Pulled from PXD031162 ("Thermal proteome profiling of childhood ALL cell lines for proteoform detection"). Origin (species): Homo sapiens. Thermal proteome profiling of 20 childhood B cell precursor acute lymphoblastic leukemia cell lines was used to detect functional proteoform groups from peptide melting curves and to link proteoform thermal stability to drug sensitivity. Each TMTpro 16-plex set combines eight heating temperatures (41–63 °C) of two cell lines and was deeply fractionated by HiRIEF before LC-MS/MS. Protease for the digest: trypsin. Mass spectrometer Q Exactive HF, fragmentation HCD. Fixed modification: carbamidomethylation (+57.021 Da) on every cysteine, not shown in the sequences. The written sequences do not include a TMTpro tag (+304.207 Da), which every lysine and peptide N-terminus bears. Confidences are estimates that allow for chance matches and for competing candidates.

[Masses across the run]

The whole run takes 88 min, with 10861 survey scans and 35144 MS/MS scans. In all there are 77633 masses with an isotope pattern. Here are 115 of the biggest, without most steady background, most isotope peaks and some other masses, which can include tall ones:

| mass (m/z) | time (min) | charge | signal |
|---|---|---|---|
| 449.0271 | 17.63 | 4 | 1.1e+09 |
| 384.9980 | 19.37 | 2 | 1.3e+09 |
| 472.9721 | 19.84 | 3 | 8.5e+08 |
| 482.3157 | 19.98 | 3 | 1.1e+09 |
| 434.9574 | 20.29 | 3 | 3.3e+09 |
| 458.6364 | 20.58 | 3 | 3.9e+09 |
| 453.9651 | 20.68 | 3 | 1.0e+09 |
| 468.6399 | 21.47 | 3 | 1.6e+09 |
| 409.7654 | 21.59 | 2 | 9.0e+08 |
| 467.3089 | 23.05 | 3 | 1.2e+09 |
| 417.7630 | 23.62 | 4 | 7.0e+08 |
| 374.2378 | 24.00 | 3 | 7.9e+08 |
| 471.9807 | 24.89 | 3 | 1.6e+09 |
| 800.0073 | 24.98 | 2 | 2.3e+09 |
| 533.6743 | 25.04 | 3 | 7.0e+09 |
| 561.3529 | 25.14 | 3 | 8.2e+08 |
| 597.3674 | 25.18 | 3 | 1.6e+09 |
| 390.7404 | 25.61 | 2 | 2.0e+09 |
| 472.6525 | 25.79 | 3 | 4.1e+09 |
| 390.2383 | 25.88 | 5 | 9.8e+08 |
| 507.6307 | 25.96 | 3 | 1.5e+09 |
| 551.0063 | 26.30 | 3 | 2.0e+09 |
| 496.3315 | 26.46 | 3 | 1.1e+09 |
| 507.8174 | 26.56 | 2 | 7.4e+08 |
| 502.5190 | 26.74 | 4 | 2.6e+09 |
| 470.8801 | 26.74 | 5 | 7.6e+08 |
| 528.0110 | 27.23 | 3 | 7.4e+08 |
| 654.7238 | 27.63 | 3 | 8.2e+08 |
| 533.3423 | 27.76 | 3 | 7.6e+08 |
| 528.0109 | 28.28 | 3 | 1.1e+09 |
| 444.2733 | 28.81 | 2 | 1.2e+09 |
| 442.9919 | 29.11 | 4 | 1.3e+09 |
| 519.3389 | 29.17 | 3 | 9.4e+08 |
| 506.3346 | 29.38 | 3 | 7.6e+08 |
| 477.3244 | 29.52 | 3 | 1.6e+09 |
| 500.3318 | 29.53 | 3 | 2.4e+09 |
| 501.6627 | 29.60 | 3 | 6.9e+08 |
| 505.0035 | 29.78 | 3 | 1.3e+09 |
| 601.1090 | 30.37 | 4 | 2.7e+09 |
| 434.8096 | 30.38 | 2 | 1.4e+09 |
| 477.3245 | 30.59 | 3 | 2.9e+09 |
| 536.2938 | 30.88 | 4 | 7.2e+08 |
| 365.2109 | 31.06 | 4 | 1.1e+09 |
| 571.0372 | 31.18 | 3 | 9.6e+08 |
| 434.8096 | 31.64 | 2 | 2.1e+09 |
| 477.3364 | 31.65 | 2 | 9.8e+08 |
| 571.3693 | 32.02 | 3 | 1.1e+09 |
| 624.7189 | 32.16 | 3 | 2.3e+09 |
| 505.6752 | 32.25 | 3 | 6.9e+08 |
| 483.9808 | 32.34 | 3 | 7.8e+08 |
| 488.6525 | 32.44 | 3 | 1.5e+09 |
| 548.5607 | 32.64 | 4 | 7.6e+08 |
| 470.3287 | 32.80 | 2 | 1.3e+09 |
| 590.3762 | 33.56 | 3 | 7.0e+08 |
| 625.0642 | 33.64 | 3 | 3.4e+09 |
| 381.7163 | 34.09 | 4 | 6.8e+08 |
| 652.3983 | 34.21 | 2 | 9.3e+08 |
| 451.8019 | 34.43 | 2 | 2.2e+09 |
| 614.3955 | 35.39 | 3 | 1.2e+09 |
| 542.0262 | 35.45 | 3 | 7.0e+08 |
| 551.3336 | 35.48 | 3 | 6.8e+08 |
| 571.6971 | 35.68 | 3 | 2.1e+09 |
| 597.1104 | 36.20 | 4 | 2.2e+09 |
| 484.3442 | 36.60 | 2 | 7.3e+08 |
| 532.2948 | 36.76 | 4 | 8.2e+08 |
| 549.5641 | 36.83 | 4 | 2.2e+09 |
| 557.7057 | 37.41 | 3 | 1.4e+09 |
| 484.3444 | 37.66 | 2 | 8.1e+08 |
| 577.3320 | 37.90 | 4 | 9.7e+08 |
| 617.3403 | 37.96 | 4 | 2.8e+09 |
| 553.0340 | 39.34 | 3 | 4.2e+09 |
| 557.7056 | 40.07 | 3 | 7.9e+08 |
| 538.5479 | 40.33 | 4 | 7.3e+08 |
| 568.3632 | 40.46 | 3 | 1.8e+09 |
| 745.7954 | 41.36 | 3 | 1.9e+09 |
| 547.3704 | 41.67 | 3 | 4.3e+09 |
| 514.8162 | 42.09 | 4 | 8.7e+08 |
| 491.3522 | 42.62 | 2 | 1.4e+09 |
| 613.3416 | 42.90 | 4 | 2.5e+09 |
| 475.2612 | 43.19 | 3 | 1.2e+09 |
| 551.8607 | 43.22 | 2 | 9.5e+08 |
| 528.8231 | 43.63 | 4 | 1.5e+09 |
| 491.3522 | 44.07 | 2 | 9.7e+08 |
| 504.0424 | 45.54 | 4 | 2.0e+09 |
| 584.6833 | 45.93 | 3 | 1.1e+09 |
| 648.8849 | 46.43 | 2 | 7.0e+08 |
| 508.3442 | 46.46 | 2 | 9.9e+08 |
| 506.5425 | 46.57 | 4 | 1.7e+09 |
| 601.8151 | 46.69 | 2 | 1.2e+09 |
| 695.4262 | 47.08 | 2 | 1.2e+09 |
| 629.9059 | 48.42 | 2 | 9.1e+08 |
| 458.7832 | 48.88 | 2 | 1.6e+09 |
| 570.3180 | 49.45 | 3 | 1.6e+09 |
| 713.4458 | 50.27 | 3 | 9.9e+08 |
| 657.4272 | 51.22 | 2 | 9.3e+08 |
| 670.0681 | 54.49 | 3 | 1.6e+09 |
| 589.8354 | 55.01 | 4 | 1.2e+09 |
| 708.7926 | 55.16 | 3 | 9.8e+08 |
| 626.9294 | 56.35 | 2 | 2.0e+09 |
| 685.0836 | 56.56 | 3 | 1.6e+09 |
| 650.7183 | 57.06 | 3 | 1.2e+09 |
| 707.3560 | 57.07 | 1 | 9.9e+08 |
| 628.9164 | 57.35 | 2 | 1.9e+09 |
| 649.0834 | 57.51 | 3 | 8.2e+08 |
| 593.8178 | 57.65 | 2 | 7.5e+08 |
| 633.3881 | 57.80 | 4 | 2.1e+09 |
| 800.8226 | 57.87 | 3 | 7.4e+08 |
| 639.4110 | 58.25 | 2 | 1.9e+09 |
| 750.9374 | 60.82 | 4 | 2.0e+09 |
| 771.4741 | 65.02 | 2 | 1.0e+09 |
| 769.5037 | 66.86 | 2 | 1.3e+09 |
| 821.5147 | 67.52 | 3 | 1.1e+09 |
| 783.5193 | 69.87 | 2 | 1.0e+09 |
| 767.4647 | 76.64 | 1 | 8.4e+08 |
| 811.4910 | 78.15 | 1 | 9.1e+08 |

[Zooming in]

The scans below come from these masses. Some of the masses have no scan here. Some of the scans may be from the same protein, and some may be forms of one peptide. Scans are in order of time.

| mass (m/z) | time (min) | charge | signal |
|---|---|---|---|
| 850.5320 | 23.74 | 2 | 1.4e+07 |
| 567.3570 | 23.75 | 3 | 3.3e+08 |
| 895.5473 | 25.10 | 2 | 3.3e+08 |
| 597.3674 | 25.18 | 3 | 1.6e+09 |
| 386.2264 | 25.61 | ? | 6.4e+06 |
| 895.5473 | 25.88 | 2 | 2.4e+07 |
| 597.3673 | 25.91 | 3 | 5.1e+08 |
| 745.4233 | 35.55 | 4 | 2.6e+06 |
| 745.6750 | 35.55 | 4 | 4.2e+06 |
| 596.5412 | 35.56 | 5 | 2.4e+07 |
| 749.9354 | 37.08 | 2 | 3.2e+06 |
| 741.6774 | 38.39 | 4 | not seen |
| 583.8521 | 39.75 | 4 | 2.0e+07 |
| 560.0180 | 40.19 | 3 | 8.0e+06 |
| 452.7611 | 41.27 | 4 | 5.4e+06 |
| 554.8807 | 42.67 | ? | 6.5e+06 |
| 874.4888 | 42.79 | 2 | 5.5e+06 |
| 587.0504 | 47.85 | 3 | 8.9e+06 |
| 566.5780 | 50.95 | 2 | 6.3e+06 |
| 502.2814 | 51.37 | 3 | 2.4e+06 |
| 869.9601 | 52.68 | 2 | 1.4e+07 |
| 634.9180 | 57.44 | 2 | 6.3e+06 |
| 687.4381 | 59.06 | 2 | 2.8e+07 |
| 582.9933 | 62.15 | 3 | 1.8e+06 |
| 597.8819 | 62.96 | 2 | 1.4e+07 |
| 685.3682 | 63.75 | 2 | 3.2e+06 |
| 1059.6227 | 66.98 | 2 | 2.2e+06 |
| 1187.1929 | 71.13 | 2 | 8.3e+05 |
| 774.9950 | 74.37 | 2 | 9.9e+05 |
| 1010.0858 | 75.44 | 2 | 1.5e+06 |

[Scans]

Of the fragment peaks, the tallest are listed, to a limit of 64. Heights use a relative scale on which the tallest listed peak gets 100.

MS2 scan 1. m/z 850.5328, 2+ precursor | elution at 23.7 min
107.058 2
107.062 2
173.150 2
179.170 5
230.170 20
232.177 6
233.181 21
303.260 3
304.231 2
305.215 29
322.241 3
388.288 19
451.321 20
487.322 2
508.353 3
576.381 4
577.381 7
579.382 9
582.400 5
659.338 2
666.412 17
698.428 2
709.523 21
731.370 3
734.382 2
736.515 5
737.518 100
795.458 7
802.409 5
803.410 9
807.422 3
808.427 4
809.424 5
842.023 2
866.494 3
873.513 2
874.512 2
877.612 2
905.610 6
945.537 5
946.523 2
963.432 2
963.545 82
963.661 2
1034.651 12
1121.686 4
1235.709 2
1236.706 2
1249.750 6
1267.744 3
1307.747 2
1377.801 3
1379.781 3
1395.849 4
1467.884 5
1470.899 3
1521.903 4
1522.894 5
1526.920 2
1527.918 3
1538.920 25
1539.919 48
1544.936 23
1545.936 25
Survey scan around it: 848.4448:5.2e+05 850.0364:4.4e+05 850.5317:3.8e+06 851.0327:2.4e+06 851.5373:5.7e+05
Annotation:
451.321: y1+
579.382: y2+
666.412: y3+
795.458: y4+
866.494: y5+
963.545: y6+
737.518: b1+
905.610: b3+
1034.651: b4+
1121.686: b5+
1249.750: b6+
945.537: y6-H2O+
946.523: y6-NH3+
709.523: a1+
877.612: a3+
842.023: precursor-NH3++
305.215: tag ion
Peptide matches:
1) KPAESQK, 0.99
Protein: Cyclin-A2 (CCNA2, P20248)

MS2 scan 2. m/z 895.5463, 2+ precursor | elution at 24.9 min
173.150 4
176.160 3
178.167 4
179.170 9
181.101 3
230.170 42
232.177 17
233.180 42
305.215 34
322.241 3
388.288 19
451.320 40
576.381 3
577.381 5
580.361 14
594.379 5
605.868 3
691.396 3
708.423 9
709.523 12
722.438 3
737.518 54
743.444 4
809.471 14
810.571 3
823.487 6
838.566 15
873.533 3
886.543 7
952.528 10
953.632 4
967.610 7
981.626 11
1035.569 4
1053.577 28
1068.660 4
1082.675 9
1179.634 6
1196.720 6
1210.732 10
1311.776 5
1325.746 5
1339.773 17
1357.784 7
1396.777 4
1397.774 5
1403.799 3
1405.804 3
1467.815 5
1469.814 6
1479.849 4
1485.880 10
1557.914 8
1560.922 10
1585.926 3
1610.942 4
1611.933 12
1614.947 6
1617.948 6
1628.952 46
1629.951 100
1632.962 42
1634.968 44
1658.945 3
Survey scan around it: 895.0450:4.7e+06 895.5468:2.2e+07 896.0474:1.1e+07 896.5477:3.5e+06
Annotation:
451.320: y1+
580.361: y2+
708.423: y3+
809.471: y4+
952.528: y5+
1053.577: y6+
737.518: b1+
838.566: b2+
981.626: b3+
1082.675: b4+
1210.732: b5+
605.868: b5++
1339.773: b6+
691.396: y3-NH3+
1035.569: y6-H2O+
709.523: a1+
810.571: a2+
953.632: a3+
1311.776: a6+
886.543: precursor-H2O++
305.215: tag ion
Peptide matches:
1) KTE(me)TQEK, 0.90
Protein: Thymosin beta-4 (TMSB4X, P62328) (or a close relative)

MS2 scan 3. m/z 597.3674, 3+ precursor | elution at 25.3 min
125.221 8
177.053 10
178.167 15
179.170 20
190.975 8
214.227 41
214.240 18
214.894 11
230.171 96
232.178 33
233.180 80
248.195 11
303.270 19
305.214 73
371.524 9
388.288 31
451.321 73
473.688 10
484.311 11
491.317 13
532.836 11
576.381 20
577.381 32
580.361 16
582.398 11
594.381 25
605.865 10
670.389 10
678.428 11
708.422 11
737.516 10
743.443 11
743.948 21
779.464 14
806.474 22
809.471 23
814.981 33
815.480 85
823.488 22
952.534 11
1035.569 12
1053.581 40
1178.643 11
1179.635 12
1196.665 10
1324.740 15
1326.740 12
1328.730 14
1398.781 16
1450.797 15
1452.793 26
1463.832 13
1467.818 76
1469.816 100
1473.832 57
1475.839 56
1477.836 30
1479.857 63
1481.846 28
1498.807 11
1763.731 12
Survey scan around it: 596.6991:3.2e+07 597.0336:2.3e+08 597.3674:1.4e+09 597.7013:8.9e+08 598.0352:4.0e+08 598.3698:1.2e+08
Annotation:
451.321: y1+
580.361: y2+
708.422: y3+
809.471: y4+
952.534: y5+
1053.581: y6+
737.516: b1+
491.317: b3++
605.865: b5++
670.389: b6++
1035.569: y6-H2O+
532.836: b4-H2O++
305.214: tag ion
Peptide matches:
1) KTE(me)TQEK, 0.40
2) something else, 0.60
Protein: Thymosin beta-4 (TMSB4X, P62328) (or a close relative), if the peptide is right

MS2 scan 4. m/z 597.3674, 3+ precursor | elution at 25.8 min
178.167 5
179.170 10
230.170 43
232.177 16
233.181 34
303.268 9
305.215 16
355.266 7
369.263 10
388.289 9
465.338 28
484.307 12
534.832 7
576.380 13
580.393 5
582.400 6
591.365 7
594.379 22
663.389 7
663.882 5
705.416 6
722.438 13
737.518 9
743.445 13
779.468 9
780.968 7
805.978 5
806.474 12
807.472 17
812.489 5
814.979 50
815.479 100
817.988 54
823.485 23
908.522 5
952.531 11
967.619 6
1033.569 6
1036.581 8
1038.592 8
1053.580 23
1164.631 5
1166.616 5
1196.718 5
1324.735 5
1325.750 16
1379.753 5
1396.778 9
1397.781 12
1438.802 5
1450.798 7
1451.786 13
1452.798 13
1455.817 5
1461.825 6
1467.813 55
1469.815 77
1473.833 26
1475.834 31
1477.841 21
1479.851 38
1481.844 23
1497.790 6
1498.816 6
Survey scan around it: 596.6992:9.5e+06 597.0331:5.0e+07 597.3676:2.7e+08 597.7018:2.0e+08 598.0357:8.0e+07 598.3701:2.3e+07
Annotation:
594.379: y2+
722.438: y3+
823.485: y4+
952.531: y5+
1053.580: y6+
737.518: b1+
369.263: b1++
484.307: b3++
534.832: b4++
1196.718: b5+
705.416: y3-NH3+
591.365: precursor-H2O+++
305.215: tag ion
Peptide matches:
1) KTETQE(me)K, 0.40
2) something else, 0.60
Protein: Thymosin beta-4 (TMSB4X, P62328) (or a close relative), if the peptide is right

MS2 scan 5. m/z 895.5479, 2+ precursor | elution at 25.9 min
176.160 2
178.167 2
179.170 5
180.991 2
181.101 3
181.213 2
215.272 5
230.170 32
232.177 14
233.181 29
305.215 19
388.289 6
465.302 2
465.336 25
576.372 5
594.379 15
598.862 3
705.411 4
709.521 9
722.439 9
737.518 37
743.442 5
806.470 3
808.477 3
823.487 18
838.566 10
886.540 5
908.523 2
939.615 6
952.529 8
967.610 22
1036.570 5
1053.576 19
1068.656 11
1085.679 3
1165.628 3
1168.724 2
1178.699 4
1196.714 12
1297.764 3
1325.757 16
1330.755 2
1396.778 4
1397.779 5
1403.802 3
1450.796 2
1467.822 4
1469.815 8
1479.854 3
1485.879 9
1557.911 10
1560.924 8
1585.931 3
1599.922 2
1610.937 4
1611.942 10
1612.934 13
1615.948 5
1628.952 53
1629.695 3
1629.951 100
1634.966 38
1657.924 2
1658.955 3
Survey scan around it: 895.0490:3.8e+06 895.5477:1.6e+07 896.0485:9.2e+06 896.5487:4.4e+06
Same precursor as scan 2. A modification may sit on another residue here, which would move the fragments between the two sites. Shared peaks include scan 2's b1+, b2+, y5+ and y6+.
Annotation:
594.379: y2+
722.439: y3+
823.487: y4+
952.529: y5+
1053.576: y6+
737.518: b1+
838.566: b2+
967.610: b3+
1068.656: b4+
1196.714: b5+
598.862: b5++
576.372: y2-H2O+
705.411: y3-NH3+
1178.699: b5-H2O+
709.521: a1+
939.615: a3+
1168.724: a5+
886.540: precursor-H2O++
305.215: tag ion
Peptide matches:
1) KTETQE(me)K, 0.90
Protein: Thymosin beta-4 (TMSB4X, P62328) (or a close relative)

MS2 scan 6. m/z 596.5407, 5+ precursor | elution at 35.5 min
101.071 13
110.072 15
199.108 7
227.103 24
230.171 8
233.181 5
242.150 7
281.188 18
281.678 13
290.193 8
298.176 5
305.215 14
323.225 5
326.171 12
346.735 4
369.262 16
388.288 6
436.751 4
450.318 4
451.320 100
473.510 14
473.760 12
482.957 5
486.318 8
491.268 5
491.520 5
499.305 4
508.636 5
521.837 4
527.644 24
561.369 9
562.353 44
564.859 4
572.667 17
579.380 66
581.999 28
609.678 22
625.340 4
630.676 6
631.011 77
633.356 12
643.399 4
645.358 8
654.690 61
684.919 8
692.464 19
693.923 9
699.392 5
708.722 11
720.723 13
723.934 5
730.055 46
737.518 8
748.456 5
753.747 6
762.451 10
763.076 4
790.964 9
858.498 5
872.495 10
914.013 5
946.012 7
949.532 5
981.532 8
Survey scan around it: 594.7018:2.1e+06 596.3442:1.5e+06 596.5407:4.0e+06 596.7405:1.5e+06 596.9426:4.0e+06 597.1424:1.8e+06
Annotation:
451.320: y1+
579.380: y2+
290.193: y2++
692.464: y3+
346.735: y3++
737.518: b1+
369.262: b1++
486.318: b3++
521.837: b4++
643.399: b7++
693.923: b8++
762.451: b9++
508.636: b9+++
790.964: b10++
527.644: b10+++
872.495: b11++
581.999: b11+++
946.012: b12++
631.011: b12+++
981.532: b13++
654.690: b13+++
730.055: b15+++
763.076: b16+++
561.369: y2-H2O+
562.353: y2-NH3+
281.678: y2-NH3++
684.919: b8-H2O++
199.108: internal PE-CO
227.103: internal PE
242.150: internal LQ
326.171: internal PEV
101.071: Imm-Q
110.072: Imm-H
305.215: tag ion
Peptide matches:
1) KPHASVGTHGYM(ox)APEVLQK, 0.98
Protein: G protein-coupled receptor kinase 3 (GRK3, P35626) (or a close relative)

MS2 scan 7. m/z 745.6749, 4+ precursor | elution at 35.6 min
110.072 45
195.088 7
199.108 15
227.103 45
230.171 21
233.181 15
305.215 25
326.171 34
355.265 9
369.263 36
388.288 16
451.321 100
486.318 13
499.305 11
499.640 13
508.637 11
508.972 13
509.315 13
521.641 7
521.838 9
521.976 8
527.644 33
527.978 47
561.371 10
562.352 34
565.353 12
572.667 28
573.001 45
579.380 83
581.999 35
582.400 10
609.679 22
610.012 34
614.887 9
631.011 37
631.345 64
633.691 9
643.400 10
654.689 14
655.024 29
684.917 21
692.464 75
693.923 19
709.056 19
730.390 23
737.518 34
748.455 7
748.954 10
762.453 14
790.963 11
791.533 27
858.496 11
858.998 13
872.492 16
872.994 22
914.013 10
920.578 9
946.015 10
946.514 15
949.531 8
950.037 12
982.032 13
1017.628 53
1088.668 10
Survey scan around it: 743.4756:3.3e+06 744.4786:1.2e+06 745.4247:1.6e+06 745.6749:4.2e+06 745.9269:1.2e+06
Annotation:
451.321: y1+
579.380: y2+
692.464: y3+
791.533: y4+
920.578: y5+
1017.628: y6+
509.315: y6++
1088.668: y7+
737.518: b1+
369.263: b1++
486.318: b3++
521.838: b4++
565.353: b5++
614.887: b6++
643.400: b7++
693.923: b8++
762.453: b9++
508.637: b9+++
790.963: b10++
527.644: b10+++
872.492: b11++
581.999: b11+++
946.015: b12++
631.011: b12+++
654.689: b13+++
561.371: y2-H2O+
562.352: y2-NH3+
684.917: b8-H2O++
195.088: internal HG
199.108: internal PE-CO
227.103: internal PE
326.171: internal PEV
110.072: Imm-H
305.215: tag ion
508.972: b9+++ 13C
527.978: b10+++ 13C
631.345: b12+++ 13C
655.024: b13+++ 13C
872.994: b11++ 13C
946.514: b12++ 13C
Peptide matches:
1) KPHASVGTHGYM(ox)APEVLQK picked at isotope +1, 0.99
Protein: G protein-coupled receptor kinase 3 (GRK3, P35626) (or a close relative)

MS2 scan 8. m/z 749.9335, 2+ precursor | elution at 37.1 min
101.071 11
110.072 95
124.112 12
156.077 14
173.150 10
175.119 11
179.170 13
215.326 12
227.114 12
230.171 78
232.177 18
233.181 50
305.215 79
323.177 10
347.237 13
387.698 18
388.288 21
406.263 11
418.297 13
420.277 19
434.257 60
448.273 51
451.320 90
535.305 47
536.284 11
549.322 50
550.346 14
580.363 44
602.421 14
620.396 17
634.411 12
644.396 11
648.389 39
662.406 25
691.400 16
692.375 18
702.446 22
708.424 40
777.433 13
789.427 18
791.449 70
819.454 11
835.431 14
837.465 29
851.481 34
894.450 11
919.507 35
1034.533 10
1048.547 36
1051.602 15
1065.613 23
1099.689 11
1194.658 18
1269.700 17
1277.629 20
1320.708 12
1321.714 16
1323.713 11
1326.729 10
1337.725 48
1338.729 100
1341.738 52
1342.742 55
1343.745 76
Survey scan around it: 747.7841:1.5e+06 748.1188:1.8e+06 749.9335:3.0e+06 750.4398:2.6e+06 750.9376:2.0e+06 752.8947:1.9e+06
Annotation:
451.320: y1+
580.363: y2+
708.424: y3+
837.465: y4+
1051.602: y6+
448.273: b1+
549.322: b2+
662.406: b3+
791.449: b4+
919.507: b5+
1048.547: b6+
691.400: y3-NH3+
819.454: y4-H2O+
644.396: b3-H2O+
420.277: a1+
634.411: a3+
101.071: Imm-Q
305.215: tag ion
Peptide matches:
1) E(me)TIEQEK, 0.85
2) something else, 0.15
Protein: Thymosin beta-4 (TMSB4X, P62328) (or a close relative)

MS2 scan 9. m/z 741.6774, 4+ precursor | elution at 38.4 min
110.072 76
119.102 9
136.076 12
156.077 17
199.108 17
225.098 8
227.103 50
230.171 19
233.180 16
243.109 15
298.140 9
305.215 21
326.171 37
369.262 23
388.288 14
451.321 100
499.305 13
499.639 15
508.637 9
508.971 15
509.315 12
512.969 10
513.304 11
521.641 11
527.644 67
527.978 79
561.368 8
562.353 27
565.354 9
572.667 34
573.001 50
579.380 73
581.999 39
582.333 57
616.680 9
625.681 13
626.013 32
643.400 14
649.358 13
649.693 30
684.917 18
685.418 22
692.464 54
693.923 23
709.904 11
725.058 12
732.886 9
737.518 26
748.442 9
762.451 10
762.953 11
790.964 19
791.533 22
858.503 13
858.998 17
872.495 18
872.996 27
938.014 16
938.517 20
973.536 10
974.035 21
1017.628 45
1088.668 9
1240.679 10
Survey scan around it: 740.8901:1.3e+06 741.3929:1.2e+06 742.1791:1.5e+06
Annotation:
451.321: y1+
579.380: y2+
692.464: y3+
791.533: y4+
1017.628: y6+
509.315: y6++
1088.668: y7+
737.518: b1+
369.262: b1++
565.354: b5++
643.400: b7++
693.923: b8++
762.451: b9++
508.637: b9+++
790.964: b10++
527.644: b10+++
872.495: b11++
581.999: b11+++
938.014: b12++
625.681: b12+++
973.536: b13++
649.358: b13+++
561.368: y2-H2O+
562.353: y2-NH3+
684.917: b8-H2O++
199.108: internal PE-CO
227.103: internal PE
298.140: internal APE
326.171: internal PEV
110.072: Imm-H
136.076: Imm-Y
305.215: tag ion
508.971: b9+++ 13C
527.978: b10+++ 13C
582.333: b11+++ 13C
626.013: b12+++ 13C
649.693: b13+++ 13C
685.418: b8-H2O++ 13C
762.953: b9++ 13C
872.996: b11++ 13C
938.517: b12++ 13C
974.035: b13++ 13C
Peptide matches:
1) KPHASVGTHGYMAPEVLQK picked at isotope +1, 0.99
Protein: G protein-coupled receptor kinase 3 (GRK3, P35626) (or a close relative)

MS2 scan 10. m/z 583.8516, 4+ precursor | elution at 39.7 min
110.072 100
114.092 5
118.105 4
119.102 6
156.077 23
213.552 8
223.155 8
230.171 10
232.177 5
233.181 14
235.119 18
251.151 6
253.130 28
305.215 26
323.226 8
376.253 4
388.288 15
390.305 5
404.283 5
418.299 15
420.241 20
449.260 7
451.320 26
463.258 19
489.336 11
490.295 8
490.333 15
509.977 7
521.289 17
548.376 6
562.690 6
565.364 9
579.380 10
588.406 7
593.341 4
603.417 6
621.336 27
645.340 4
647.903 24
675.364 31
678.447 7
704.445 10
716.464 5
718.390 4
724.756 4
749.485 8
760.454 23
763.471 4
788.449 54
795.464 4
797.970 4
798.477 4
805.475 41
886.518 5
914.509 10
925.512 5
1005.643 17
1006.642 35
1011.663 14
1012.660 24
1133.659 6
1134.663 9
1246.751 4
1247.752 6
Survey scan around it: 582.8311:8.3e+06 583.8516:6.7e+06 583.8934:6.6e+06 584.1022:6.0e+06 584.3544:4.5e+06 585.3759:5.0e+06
Annotation:
451.320: y1+
565.364: y2+
805.475: y4+
647.903: y6++
704.445: y7++
420.241: b1+
521.289: b2+
675.364: b4+
788.449: b5+
925.512: b6+
463.258: b6++
509.977: b9+++
760.454: a5+
223.155: internal LH-CO
251.151: internal LH
490.333: internal GK
603.417: internal IGK
110.072: Imm-H
305.215: tag ion
Peptide matches:
1) DTPGLHIGKPE(me)NK, 0.85
2) something else, 0.15
Protein: Short/branched chain specific acyl-CoA dehydrogenase, mitochondrial (ACADSB, P45954)

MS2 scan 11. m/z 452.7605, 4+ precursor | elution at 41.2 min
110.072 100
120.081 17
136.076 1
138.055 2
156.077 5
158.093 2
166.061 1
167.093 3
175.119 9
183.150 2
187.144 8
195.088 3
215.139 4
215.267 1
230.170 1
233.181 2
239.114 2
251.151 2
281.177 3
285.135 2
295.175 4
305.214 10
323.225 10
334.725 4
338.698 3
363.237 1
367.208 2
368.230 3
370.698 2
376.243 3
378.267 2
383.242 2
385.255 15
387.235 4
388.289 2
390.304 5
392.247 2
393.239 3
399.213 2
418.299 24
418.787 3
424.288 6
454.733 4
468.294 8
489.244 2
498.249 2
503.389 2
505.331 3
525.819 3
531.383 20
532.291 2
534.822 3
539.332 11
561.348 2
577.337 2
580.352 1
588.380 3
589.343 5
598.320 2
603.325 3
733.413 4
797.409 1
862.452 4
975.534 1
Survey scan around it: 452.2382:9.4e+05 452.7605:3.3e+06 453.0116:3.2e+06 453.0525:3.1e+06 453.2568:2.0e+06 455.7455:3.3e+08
Annotation:
175.119: y1+
385.255: y3+
532.291: y4+
603.325: y5+
370.698: y6++
797.409: y7+
418.299: b1+
531.383: b2+
334.725: b3++
534.822: b7++
158.093: y1-NH3+
368.230: y3-NH3+
468.294: y4-CH4SO+
539.332: y5-CH4SO+
338.698: y6-CH4SO++
733.413: y7-CH4SO+
862.452: y8-CH4SO+
975.534: y9-CH4SO+
376.243: b4-H2O++
525.819: b7-H2O++
390.304: a1+
503.389: a2+
167.093: internal GH-CO
187.144: internal TL-CO
195.088: internal GH
215.139: internal TL
239.114: internal HT
251.151: internal LH
110.072: Imm-H
305.214: tag ion
Peptide matches:
1) LLHTLEGHAM(ox)PIR, 0.99
Protein: Superkiller complex protein 8 (SKIC8, Q9GZS3)

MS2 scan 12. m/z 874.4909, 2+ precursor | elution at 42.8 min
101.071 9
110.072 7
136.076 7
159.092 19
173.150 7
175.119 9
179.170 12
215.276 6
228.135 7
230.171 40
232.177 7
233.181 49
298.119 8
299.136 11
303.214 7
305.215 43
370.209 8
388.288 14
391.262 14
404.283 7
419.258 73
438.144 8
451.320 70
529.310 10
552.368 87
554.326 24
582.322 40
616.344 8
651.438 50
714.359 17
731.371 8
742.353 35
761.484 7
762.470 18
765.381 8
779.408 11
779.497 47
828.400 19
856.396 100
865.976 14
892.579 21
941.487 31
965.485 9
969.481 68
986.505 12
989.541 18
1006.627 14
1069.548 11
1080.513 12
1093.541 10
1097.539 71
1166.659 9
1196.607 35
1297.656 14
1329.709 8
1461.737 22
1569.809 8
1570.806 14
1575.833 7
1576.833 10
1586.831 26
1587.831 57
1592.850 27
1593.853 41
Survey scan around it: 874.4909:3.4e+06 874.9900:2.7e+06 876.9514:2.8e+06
Annotation:
451.320: y1+
552.368: y2+
651.438: y3+
779.497: y4+
892.579: y5+
1006.627: y6+
1166.659: y7+
1329.709: y8+
419.258: b1+
582.322: b2+
742.353: b3+
856.396: b4+
969.481: b5+
1097.539: b6+
1196.607: b7+
1297.656: b8+
761.484: y4-H2O+
762.470: y4-NH3+
1080.513: b6-NH3+
391.262: a1+
554.326: a2+
714.359: a3+
828.400: a4+
941.487: a5+
1069.548: a6+
865.976: precursor-NH3++
228.135: internal NI
438.144: internal YCN
101.071: Imm-Q
136.076: Imm-Y
305.215: tag ion
Peptide matches:
1) NYCNIQVTK, 0.99
Protein: Coatomer subunit delta (ARCN1, P48444)

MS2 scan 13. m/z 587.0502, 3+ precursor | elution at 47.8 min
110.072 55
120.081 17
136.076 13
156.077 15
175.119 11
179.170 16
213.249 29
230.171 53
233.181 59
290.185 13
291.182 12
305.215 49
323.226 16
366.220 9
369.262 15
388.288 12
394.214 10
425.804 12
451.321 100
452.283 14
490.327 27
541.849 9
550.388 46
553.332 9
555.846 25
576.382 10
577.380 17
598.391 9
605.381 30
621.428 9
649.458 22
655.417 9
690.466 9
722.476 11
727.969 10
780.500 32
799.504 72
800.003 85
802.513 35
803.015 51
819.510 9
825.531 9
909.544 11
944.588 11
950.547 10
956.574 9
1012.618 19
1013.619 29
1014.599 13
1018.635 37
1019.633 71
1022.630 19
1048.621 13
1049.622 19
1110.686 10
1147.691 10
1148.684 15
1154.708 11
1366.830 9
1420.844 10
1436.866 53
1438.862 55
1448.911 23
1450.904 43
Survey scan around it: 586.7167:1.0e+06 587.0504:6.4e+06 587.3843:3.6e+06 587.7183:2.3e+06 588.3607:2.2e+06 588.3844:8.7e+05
Annotation:
451.321: y1+
550.388: y2+
649.458: y3+
780.500: y4+
909.544: y5+
1022.630: y6+
369.262: b1++
425.804: b2++
490.327: b3++
1110.686: b4+
555.846: b4++
605.381: b5++
305.215: tag ion
Peptide matches:
1) KLEMVVK, 0.99
Protein: 1-phosphatidylinositol 3-phosphate 5-kinase (PIKFYVE, Q9Y2I7)

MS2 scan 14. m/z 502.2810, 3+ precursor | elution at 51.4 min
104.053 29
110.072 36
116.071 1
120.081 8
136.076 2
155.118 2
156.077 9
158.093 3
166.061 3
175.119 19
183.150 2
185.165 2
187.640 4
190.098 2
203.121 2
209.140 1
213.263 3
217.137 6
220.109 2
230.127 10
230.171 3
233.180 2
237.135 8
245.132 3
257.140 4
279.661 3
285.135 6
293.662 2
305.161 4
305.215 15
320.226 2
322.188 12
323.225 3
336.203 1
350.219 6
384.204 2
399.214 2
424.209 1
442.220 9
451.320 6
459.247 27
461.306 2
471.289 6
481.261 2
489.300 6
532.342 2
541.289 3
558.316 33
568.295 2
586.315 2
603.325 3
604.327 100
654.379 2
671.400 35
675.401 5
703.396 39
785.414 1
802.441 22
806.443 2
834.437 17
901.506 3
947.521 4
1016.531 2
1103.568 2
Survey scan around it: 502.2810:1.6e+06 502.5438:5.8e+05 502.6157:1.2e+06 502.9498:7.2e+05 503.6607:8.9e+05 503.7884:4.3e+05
Annotation:
175.119: y1+
322.188: y2+
459.247: y3+
230.127: y3++
558.316: y4+
279.661: y4++
671.400: y5+
336.203: y5++
802.441: y6+
901.506: y7+
1016.531: y8+
1103.568: y9+
489.300: b2+
604.327: b3+
703.396: b4+
834.437: b5+
947.521: b6+
158.093: y1-NH3+
305.161: y2-NH3+
442.220: y3-NH3+
541.289: y4-NH3+
654.379: y5-NH3+
785.414: y6-NH3+
471.289: b2-H2O+
586.315: b3-H2O+
461.306: a2+
675.401: a4+
806.443: a5+
209.140: internal VH-CO
217.137: internal ML-CO
237.135: internal VH
245.132: internal ML
257.140: internal HF-CO
285.135: internal HF
350.219: internal LVH
384.204: internal VHF
481.261: internal MLVH
104.053: Imm-M
110.072: Imm-H
120.081: Imm-F
305.215: tag ion
Peptide matches:
1) PSDVMLVHFR, 0.99
Protein: Ataxin-2-like protein (ATXN2L, Q8WWM7)

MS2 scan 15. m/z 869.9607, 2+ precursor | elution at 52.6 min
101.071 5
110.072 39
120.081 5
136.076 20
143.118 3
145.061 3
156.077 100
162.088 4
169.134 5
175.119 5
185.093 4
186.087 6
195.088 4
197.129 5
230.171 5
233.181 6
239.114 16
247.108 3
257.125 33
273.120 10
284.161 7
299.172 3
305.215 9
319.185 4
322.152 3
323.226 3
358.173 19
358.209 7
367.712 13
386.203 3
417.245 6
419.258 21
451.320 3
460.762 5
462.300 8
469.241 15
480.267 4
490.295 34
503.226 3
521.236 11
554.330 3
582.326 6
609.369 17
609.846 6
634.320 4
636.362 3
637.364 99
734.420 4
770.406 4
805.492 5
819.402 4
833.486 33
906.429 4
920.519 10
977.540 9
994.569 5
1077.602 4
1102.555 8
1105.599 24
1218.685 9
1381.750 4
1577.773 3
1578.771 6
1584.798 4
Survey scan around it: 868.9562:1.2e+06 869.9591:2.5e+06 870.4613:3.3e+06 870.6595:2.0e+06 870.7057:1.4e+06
Annotation:
156.077: y1+
257.125: y2+
358.173: y3+
521.236: y4+
634.320: y5+
819.402: y7+
906.429: y8+
1102.555: y10+
419.258: b1+
490.295: b2+
637.364: b3+
734.420: b4+
833.486: b5+
920.519: b6+
977.540: b7+
1105.599: b8+
1218.685: b9+
1381.750: b10+
239.114: y2-H2O+
503.226: y4-H2O+
462.300: a2+
609.369: a3+
805.492: a5+
1077.602: a8+
145.061: internal SG
169.134: internal PV-CO
186.087: internal GQ
197.129: internal PV
273.120: internal SGQ
284.161: internal PVS
299.172: internal GQL
386.203: internal SGQL
469.241: internal PVSGQ
582.326: internal PVSGQL
101.071: Imm-Q
110.072: Imm-H
120.081: Imm-F
136.076: Imm-Y
305.215: tag ion
Peptide matches:
1) NAFPVSGQLYTTH, 0.99
Protein: Golgi-specific brefeldin A-resistance guanine nucleotide exchange factor 1 (GBF1, Q92538)

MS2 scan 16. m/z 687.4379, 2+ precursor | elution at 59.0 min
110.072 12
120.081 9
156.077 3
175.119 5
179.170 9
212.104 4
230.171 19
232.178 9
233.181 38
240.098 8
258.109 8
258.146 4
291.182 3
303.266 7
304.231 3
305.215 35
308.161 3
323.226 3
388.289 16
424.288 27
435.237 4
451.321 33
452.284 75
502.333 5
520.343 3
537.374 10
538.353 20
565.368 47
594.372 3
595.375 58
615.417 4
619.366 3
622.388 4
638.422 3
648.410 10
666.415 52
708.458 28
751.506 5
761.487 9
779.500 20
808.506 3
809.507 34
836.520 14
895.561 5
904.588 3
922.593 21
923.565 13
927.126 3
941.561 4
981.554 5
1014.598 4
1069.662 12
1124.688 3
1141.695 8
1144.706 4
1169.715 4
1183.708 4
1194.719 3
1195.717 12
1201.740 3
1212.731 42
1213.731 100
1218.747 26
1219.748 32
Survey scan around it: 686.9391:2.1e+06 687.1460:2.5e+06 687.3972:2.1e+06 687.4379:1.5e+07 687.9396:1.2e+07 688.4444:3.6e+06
Annotation:
451.321: y1+
538.353: y2+
595.375: y3+
708.458: y4+
809.507: y5+
922.593: y6+
452.284: b1+
565.368: b2+
666.415: b3+
779.500: b4+
836.520: b5+
520.343: y2-H2O+
904.588: y6-H2O+
648.410: b3-H2O+
761.487: b4-H2O+
424.288: a1+
537.374: a2+
638.422: a3+
751.506: a4+
258.146: internal LGS
120.081: Imm-F
305.215: tag ion
Peptide matches:
1) FLTLGSK, 0.99
Protein: Band 4.1-like protein 2 (EPB41L2, O43491) (or a close relative)

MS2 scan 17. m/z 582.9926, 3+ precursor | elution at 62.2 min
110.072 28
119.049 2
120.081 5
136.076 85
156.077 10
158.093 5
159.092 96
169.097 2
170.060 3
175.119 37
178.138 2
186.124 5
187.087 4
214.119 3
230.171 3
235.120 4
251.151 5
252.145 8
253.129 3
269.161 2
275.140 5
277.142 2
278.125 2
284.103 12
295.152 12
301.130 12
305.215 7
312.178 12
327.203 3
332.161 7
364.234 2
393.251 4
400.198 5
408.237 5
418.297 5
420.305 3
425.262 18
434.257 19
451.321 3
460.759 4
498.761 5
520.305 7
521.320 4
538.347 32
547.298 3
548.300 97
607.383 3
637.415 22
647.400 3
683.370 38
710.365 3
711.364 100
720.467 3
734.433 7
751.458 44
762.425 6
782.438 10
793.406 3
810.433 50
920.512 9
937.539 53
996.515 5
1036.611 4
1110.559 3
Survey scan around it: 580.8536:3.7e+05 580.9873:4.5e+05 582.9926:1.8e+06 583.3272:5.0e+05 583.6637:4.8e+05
Annotation:
175.119: y1+
312.178: y2+
425.262: y3+
538.347: y4+
637.415: y5+
751.458: y6+
937.539: y7+
1036.611: y8+
434.257: b1+
548.300: b2+
711.364: b3+
810.433: b4+
996.515: b5+
1110.559: b6+
158.093: y1-NH3+
295.152: y2-NH3+
408.237: y3-NH3+
521.320: y4-NH3+
734.433: y6-NH3+
920.512: y7-NH3+
460.759: y7-NH3++
793.406: b4-NH3+
520.305: a2+
683.370: a3+
782.438: a4+
186.124: internal NV-CO
214.119: internal NV
251.151: internal LH
301.130: internal WN
327.203: internal NVL
364.234: internal LLH
400.198: internal VWN
110.072: Imm-H
136.076: Imm-Y
159.092: Imm-W
305.215: tag ion
Peptide matches:
1) ENYVWNVLLHR, 0.99
Protein: Golgi-specific brefeldin A-resistance guanine nucleotide exchange factor 1 (GBF1, Q92538)

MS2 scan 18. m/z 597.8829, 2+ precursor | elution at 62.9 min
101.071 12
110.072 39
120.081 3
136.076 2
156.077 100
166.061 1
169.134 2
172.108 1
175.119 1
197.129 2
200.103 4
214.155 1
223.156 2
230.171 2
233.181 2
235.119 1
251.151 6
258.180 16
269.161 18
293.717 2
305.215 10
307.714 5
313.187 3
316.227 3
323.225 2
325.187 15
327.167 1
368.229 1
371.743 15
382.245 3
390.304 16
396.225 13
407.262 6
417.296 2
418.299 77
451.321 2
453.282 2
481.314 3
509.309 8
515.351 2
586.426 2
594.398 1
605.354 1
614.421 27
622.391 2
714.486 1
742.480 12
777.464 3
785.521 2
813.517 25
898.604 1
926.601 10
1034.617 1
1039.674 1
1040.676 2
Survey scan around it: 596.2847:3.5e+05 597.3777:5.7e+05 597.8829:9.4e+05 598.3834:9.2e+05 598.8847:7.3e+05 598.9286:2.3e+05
Annotation:
156.077: y1+
269.161: y2+
382.245: y3+
453.282: y4+
777.464: y7+
418.299: b1+
515.351: b2+
614.421: b3+
742.480: b4+
813.517: b5+
926.601: b6+
251.151: y2-H2O+
390.304: a1+
586.426: a3+
714.486: a4+
785.521: a5+
898.604: a6+
169.134: internal PV-CO
172.108: internal QA-CO
197.129: internal PV
200.103: internal QA
313.187: internal QAL
325.187: internal PVQ
396.225: internal PVQA
509.309: internal PVQAL
622.391: internal PVQALL
101.071: Imm-Q
110.072: Imm-H
305.215: tag ion
Peptide matches:
1) IPVQALLH, 0.99
Protein: Guanine nucleotide-binding protein-like 1 (GNL1, P36915)

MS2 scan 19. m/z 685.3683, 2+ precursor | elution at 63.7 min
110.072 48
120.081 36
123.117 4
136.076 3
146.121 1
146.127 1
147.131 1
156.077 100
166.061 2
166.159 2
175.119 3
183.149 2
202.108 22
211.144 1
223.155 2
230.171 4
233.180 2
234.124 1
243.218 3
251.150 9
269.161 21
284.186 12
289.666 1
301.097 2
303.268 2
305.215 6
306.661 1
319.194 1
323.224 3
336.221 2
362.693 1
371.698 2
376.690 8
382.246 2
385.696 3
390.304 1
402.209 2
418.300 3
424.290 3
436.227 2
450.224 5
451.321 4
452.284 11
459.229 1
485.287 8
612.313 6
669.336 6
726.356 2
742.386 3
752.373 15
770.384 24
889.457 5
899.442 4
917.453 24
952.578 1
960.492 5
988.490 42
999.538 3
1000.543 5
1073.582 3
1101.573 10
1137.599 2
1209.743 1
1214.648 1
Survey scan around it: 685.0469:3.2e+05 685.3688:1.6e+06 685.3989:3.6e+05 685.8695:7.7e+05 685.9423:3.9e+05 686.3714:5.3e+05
Annotation:
156.077: y1+
269.161: y2+
382.246: y3+
452.284: b1+
612.313: b2+
669.336: b3+
770.384: b4+
917.453: b5+
988.490: b6+
1101.573: b7+
1214.648: b8+
251.150: y2-H2O+
752.373: b4-H2O+
899.442: b5-H2O+
424.290: a1+
742.386: a4+
889.457: a5+
960.492: a6+
1073.582: a7+
110.072: Imm-H
120.081: Imm-F
305.215: tag ion
Peptide matches:
1) FCGTFAILH, 0.99
Protein: Glucose 1,6-bisphosphate synthase (PGM2L1, Q6PCE3)

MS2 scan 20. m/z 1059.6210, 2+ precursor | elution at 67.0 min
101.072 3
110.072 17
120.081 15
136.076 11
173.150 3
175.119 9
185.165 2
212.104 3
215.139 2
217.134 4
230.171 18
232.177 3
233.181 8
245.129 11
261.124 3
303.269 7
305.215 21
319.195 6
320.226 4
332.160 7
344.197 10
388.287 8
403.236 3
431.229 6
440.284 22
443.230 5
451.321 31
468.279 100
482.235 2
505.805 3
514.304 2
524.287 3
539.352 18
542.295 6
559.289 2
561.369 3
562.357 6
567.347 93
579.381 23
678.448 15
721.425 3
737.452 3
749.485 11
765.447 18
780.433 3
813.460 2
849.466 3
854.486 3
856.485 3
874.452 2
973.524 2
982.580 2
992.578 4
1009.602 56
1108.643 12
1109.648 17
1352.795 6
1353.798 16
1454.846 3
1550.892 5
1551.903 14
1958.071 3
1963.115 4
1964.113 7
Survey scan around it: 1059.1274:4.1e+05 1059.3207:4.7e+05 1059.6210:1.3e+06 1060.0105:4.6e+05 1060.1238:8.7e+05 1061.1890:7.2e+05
Annotation:
451.321: y1+
579.381: y2+
678.448: y3+
749.485: y4+
1009.602: y6+
1352.795: y9+
1550.892: y11+
468.279: b1+
567.347: b2+
765.447: b4+
1108.643: b7+
561.369: y2-H2O+
562.357: y2-NH3+
992.578: y6-NH3+
440.284: a1+
539.352: a2+
737.452: a4+
217.134: internal PF-CO
245.129: internal PF
261.124: internal PY
332.160: internal PYA
344.197: internal PFV
431.229: internal VPYA
443.230: internal PTPF
542.295: internal PTPFV
559.289: internal PYAVQ
101.072: Imm-Q
120.081: Imm-F
136.076: Imm-Y
305.215: tag ion
1109.648: b7+ 13C
1353.798: y9+ 13C
1551.903: y11+ 13C
Peptide matches:
1) YVPTPFVPYAVQK picked at isotope +1, 0.99
Protein: Glucose 1,6-bisphosphate synthase (PGM2L1, Q6PCE3)

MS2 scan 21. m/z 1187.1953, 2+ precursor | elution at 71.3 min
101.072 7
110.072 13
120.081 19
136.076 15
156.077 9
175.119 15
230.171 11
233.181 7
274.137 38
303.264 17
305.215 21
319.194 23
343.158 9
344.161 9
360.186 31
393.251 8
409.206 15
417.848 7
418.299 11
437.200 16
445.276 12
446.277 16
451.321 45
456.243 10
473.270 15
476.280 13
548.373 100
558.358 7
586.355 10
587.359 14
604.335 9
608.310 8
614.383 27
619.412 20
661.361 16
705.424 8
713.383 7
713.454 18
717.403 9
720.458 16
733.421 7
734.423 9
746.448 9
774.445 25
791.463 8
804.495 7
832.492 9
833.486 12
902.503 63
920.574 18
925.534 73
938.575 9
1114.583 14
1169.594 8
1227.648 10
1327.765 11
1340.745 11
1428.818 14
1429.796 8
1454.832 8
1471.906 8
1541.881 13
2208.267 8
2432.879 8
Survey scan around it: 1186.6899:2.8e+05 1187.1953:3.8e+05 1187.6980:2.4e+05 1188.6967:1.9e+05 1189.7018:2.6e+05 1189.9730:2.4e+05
Annotation:
451.321: y1+
548.373: y2+
619.412: y3+
720.458: y4+
920.574: y6+
1471.906: y11+
476.280: b2+
604.335: b4+
661.361: b5+
774.445: b6+
902.503: b7+
1114.583: b9+
1340.745: b11+
746.448: a6+
101.072: Imm-Q
305.215: tag ion
Peptide matches:
1) GNAGGIQPDLLISLTAPK, 0.90
Protein: NAD(P)H-hydrate epimerase (NAXE, Q8NCW5)

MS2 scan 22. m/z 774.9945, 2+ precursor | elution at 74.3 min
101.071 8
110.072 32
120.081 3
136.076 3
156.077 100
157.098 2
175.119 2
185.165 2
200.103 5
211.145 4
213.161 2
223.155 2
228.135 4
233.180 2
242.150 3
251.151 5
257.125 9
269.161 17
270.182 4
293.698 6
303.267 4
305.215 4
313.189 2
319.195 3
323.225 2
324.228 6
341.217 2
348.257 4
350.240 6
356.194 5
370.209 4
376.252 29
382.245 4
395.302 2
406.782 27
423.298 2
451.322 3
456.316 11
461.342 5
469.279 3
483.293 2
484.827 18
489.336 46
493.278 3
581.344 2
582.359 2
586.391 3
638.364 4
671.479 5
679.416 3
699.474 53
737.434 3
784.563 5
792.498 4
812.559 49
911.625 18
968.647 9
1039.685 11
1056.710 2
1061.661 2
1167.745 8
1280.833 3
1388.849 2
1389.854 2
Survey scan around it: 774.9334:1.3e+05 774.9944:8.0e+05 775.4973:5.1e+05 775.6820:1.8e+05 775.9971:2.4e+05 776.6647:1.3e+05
Annotation:
156.077: y1+
269.161: y2+
382.245: y3+
581.344: y5+
638.364: y6+
737.434: y7+
376.252: b1+
489.336: b2+
586.391: b3+
699.474: b4+
812.559: b5+
911.625: b6+
968.647: b7+
1039.685: b8+
1167.745: b9+
1280.833: b10+
251.151: y2-H2O+
493.278: y4-NH3+
348.257: a1+
461.342: a2+
671.479: a4+
784.563: a5+
157.098: internal VG
185.165: internal IV-CO
200.103: internal AQ
211.145: internal LP
213.161: internal IV
228.135: internal VGA
242.150: internal QL
257.125: internal GAQ
270.182: internal IVG
313.189: internal AQL
324.228: internal LPL
341.217: internal IVGA
356.194: internal VGAQ
370.209: internal GAQL
423.298: internal PLIV
101.071: Imm-Q
110.072: Imm-H
305.215: tag ion
Peptide matches:
1) ALPLIVGAQLIH, 0.99
Protein: Heterochromatin protein 1-binding protein 3 (HP1BP3, Q5SSJ5)

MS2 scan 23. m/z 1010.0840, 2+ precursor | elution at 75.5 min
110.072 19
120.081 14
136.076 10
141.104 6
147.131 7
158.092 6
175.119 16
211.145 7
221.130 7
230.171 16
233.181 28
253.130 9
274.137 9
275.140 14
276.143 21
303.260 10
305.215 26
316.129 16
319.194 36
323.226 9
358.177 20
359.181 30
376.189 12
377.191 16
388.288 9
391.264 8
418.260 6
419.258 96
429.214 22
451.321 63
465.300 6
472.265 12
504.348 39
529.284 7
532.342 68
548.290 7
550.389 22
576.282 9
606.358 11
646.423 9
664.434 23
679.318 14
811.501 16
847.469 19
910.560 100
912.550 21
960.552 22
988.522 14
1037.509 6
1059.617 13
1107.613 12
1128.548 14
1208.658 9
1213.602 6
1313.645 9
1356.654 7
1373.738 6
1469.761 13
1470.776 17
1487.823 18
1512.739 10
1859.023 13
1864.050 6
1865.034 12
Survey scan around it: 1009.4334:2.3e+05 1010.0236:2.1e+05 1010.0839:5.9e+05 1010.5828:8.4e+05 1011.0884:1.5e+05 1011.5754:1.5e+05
Annotation:
451.321: y1+
550.389: y2+
664.434: y3+
811.501: y4+
912.550: y5+
1059.617: y6+
1487.823: y9+
419.258: b1+
532.342: b2+
847.469: b4+
960.552: b5+
1107.613: b6+
1208.658: b7+
646.423: y3-H2O+
1373.738: y8-NH3+
391.264: a1+
504.348: a2+
211.145: internal LP
316.129: internal PW(diox)
429.214: internal LPW(diox)
576.282: internal PW(diox)LF
120.081: Imm-F
305.215: tag ion
Peptide matches:
1) NLPW(diox)LFTFNVK, 0.90
Protein: Band 4.1-like protein 2 (EPB41L2, O43491)

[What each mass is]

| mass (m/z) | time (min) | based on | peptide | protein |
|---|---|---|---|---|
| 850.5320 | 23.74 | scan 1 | KPAESQK | CCNA2 |
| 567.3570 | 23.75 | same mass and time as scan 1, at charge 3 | KPAESQK | CCNA2 |
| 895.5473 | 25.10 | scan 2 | KTE(me)TQEK | TMSB4X (or a close relative) |
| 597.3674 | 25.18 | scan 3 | KTE(me)TQEK (only a guess) | TMSB4X (or a close relative), if the peptide is right |
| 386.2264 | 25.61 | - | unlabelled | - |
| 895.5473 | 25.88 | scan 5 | KTETQE(me)K | TMSB4X (or a close relative) |
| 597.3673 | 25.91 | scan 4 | KTETQE(me)K (only a guess) | TMSB4X (or a close relative), if the peptide is right |
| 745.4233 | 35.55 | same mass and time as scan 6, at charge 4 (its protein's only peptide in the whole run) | KPHASVGTHGYM(ox)APEVLQK | GRK3 (or a close relative) (rests on one peptide) |
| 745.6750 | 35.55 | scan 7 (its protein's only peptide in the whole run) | KPHASVGTHGYM(ox)APEVLQK picked at isotope +1 | GRK3 (or a close relative) (rests on one peptide) |
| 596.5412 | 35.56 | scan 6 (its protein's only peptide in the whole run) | KPHASVGTHGYM(ox)APEVLQK | GRK3 (or a close relative) (rests on one peptide) |
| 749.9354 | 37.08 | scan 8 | E(me)TIEQEK | TMSB4X (or a close relative) |
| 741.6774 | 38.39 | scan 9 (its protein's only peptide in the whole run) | KPHASVGTHGYMAPEVLQK picked at isotope +1 | GRK3 (or a close relative) (rests on one peptide) |
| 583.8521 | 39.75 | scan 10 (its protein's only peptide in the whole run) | DTPGLHIGKPE(me)NK | ACADSB (rests on one peptide) |
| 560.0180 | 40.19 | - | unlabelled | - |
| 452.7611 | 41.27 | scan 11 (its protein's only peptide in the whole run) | LLHTLEGHAM(ox)PIR | SKIC8 (rests on one peptide) |
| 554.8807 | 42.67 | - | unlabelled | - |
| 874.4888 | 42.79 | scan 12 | NYCNIQVTK | ARCN1 |
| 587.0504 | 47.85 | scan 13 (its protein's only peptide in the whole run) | KLEMVVK | PIKFYVE (rests on one peptide) |
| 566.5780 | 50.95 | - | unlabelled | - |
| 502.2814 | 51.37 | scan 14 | PSDVMLVHFR | ATXN2L |
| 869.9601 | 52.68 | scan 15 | NAFPVSGQLYTTH | GBF1 |
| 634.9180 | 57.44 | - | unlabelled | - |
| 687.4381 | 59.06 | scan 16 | FLTLGSK | EPB41L2 (or a close relative) |
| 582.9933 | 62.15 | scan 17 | ENYVWNVLLHR | GBF1 |
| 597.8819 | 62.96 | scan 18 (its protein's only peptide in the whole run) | IPVQALLH | GNL1 (rests on one peptide) |
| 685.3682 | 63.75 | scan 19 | FCGTFAILH | PGM2L1 |
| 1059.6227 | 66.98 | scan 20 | YVPTPFVPYAVQK picked at isotope +1 | PGM2L1 |
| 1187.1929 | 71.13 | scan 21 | GNAGGIQPDLLISLTAPK | NAXE |
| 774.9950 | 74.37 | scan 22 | ALPLIVGAQLIH | HP1BP3 |
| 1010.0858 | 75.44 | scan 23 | NLPW(diox)LFTFNVK | EPB41L2 |

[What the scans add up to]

- Scans 2, 5 and 8: 2 peptides of Thymosin beta-4 (TMSB4X, P62328). These scans cover residues 20-26 and 33-39 of its 44 residues. Each could also come from a close relative. Scans 3 and 4 may belong here too.
- Scans 15 and 17: 2 peptides of Golgi-specific brefeldin A-resistance guanine nucleotide exchange factor 1 (GBF1, Q92538). These scans cover residues 563-575 and 897-907 of its 1860 residues.
- Scans 16 and 23: 2 peptides of Band 4.1-like protein 2 (EPB41L2, O43491). These scans cover residues 285-295 and 508-514 of its 1005 residues. 1 of the peptides could also come from a close relative.
- Scans 19 and 20: 2 peptides of Glucose 1,6-bisphosphate synthase (PGM2L1, Q6PCE3). These scans cover residues 151-163 and 519-527 of its 622 residues.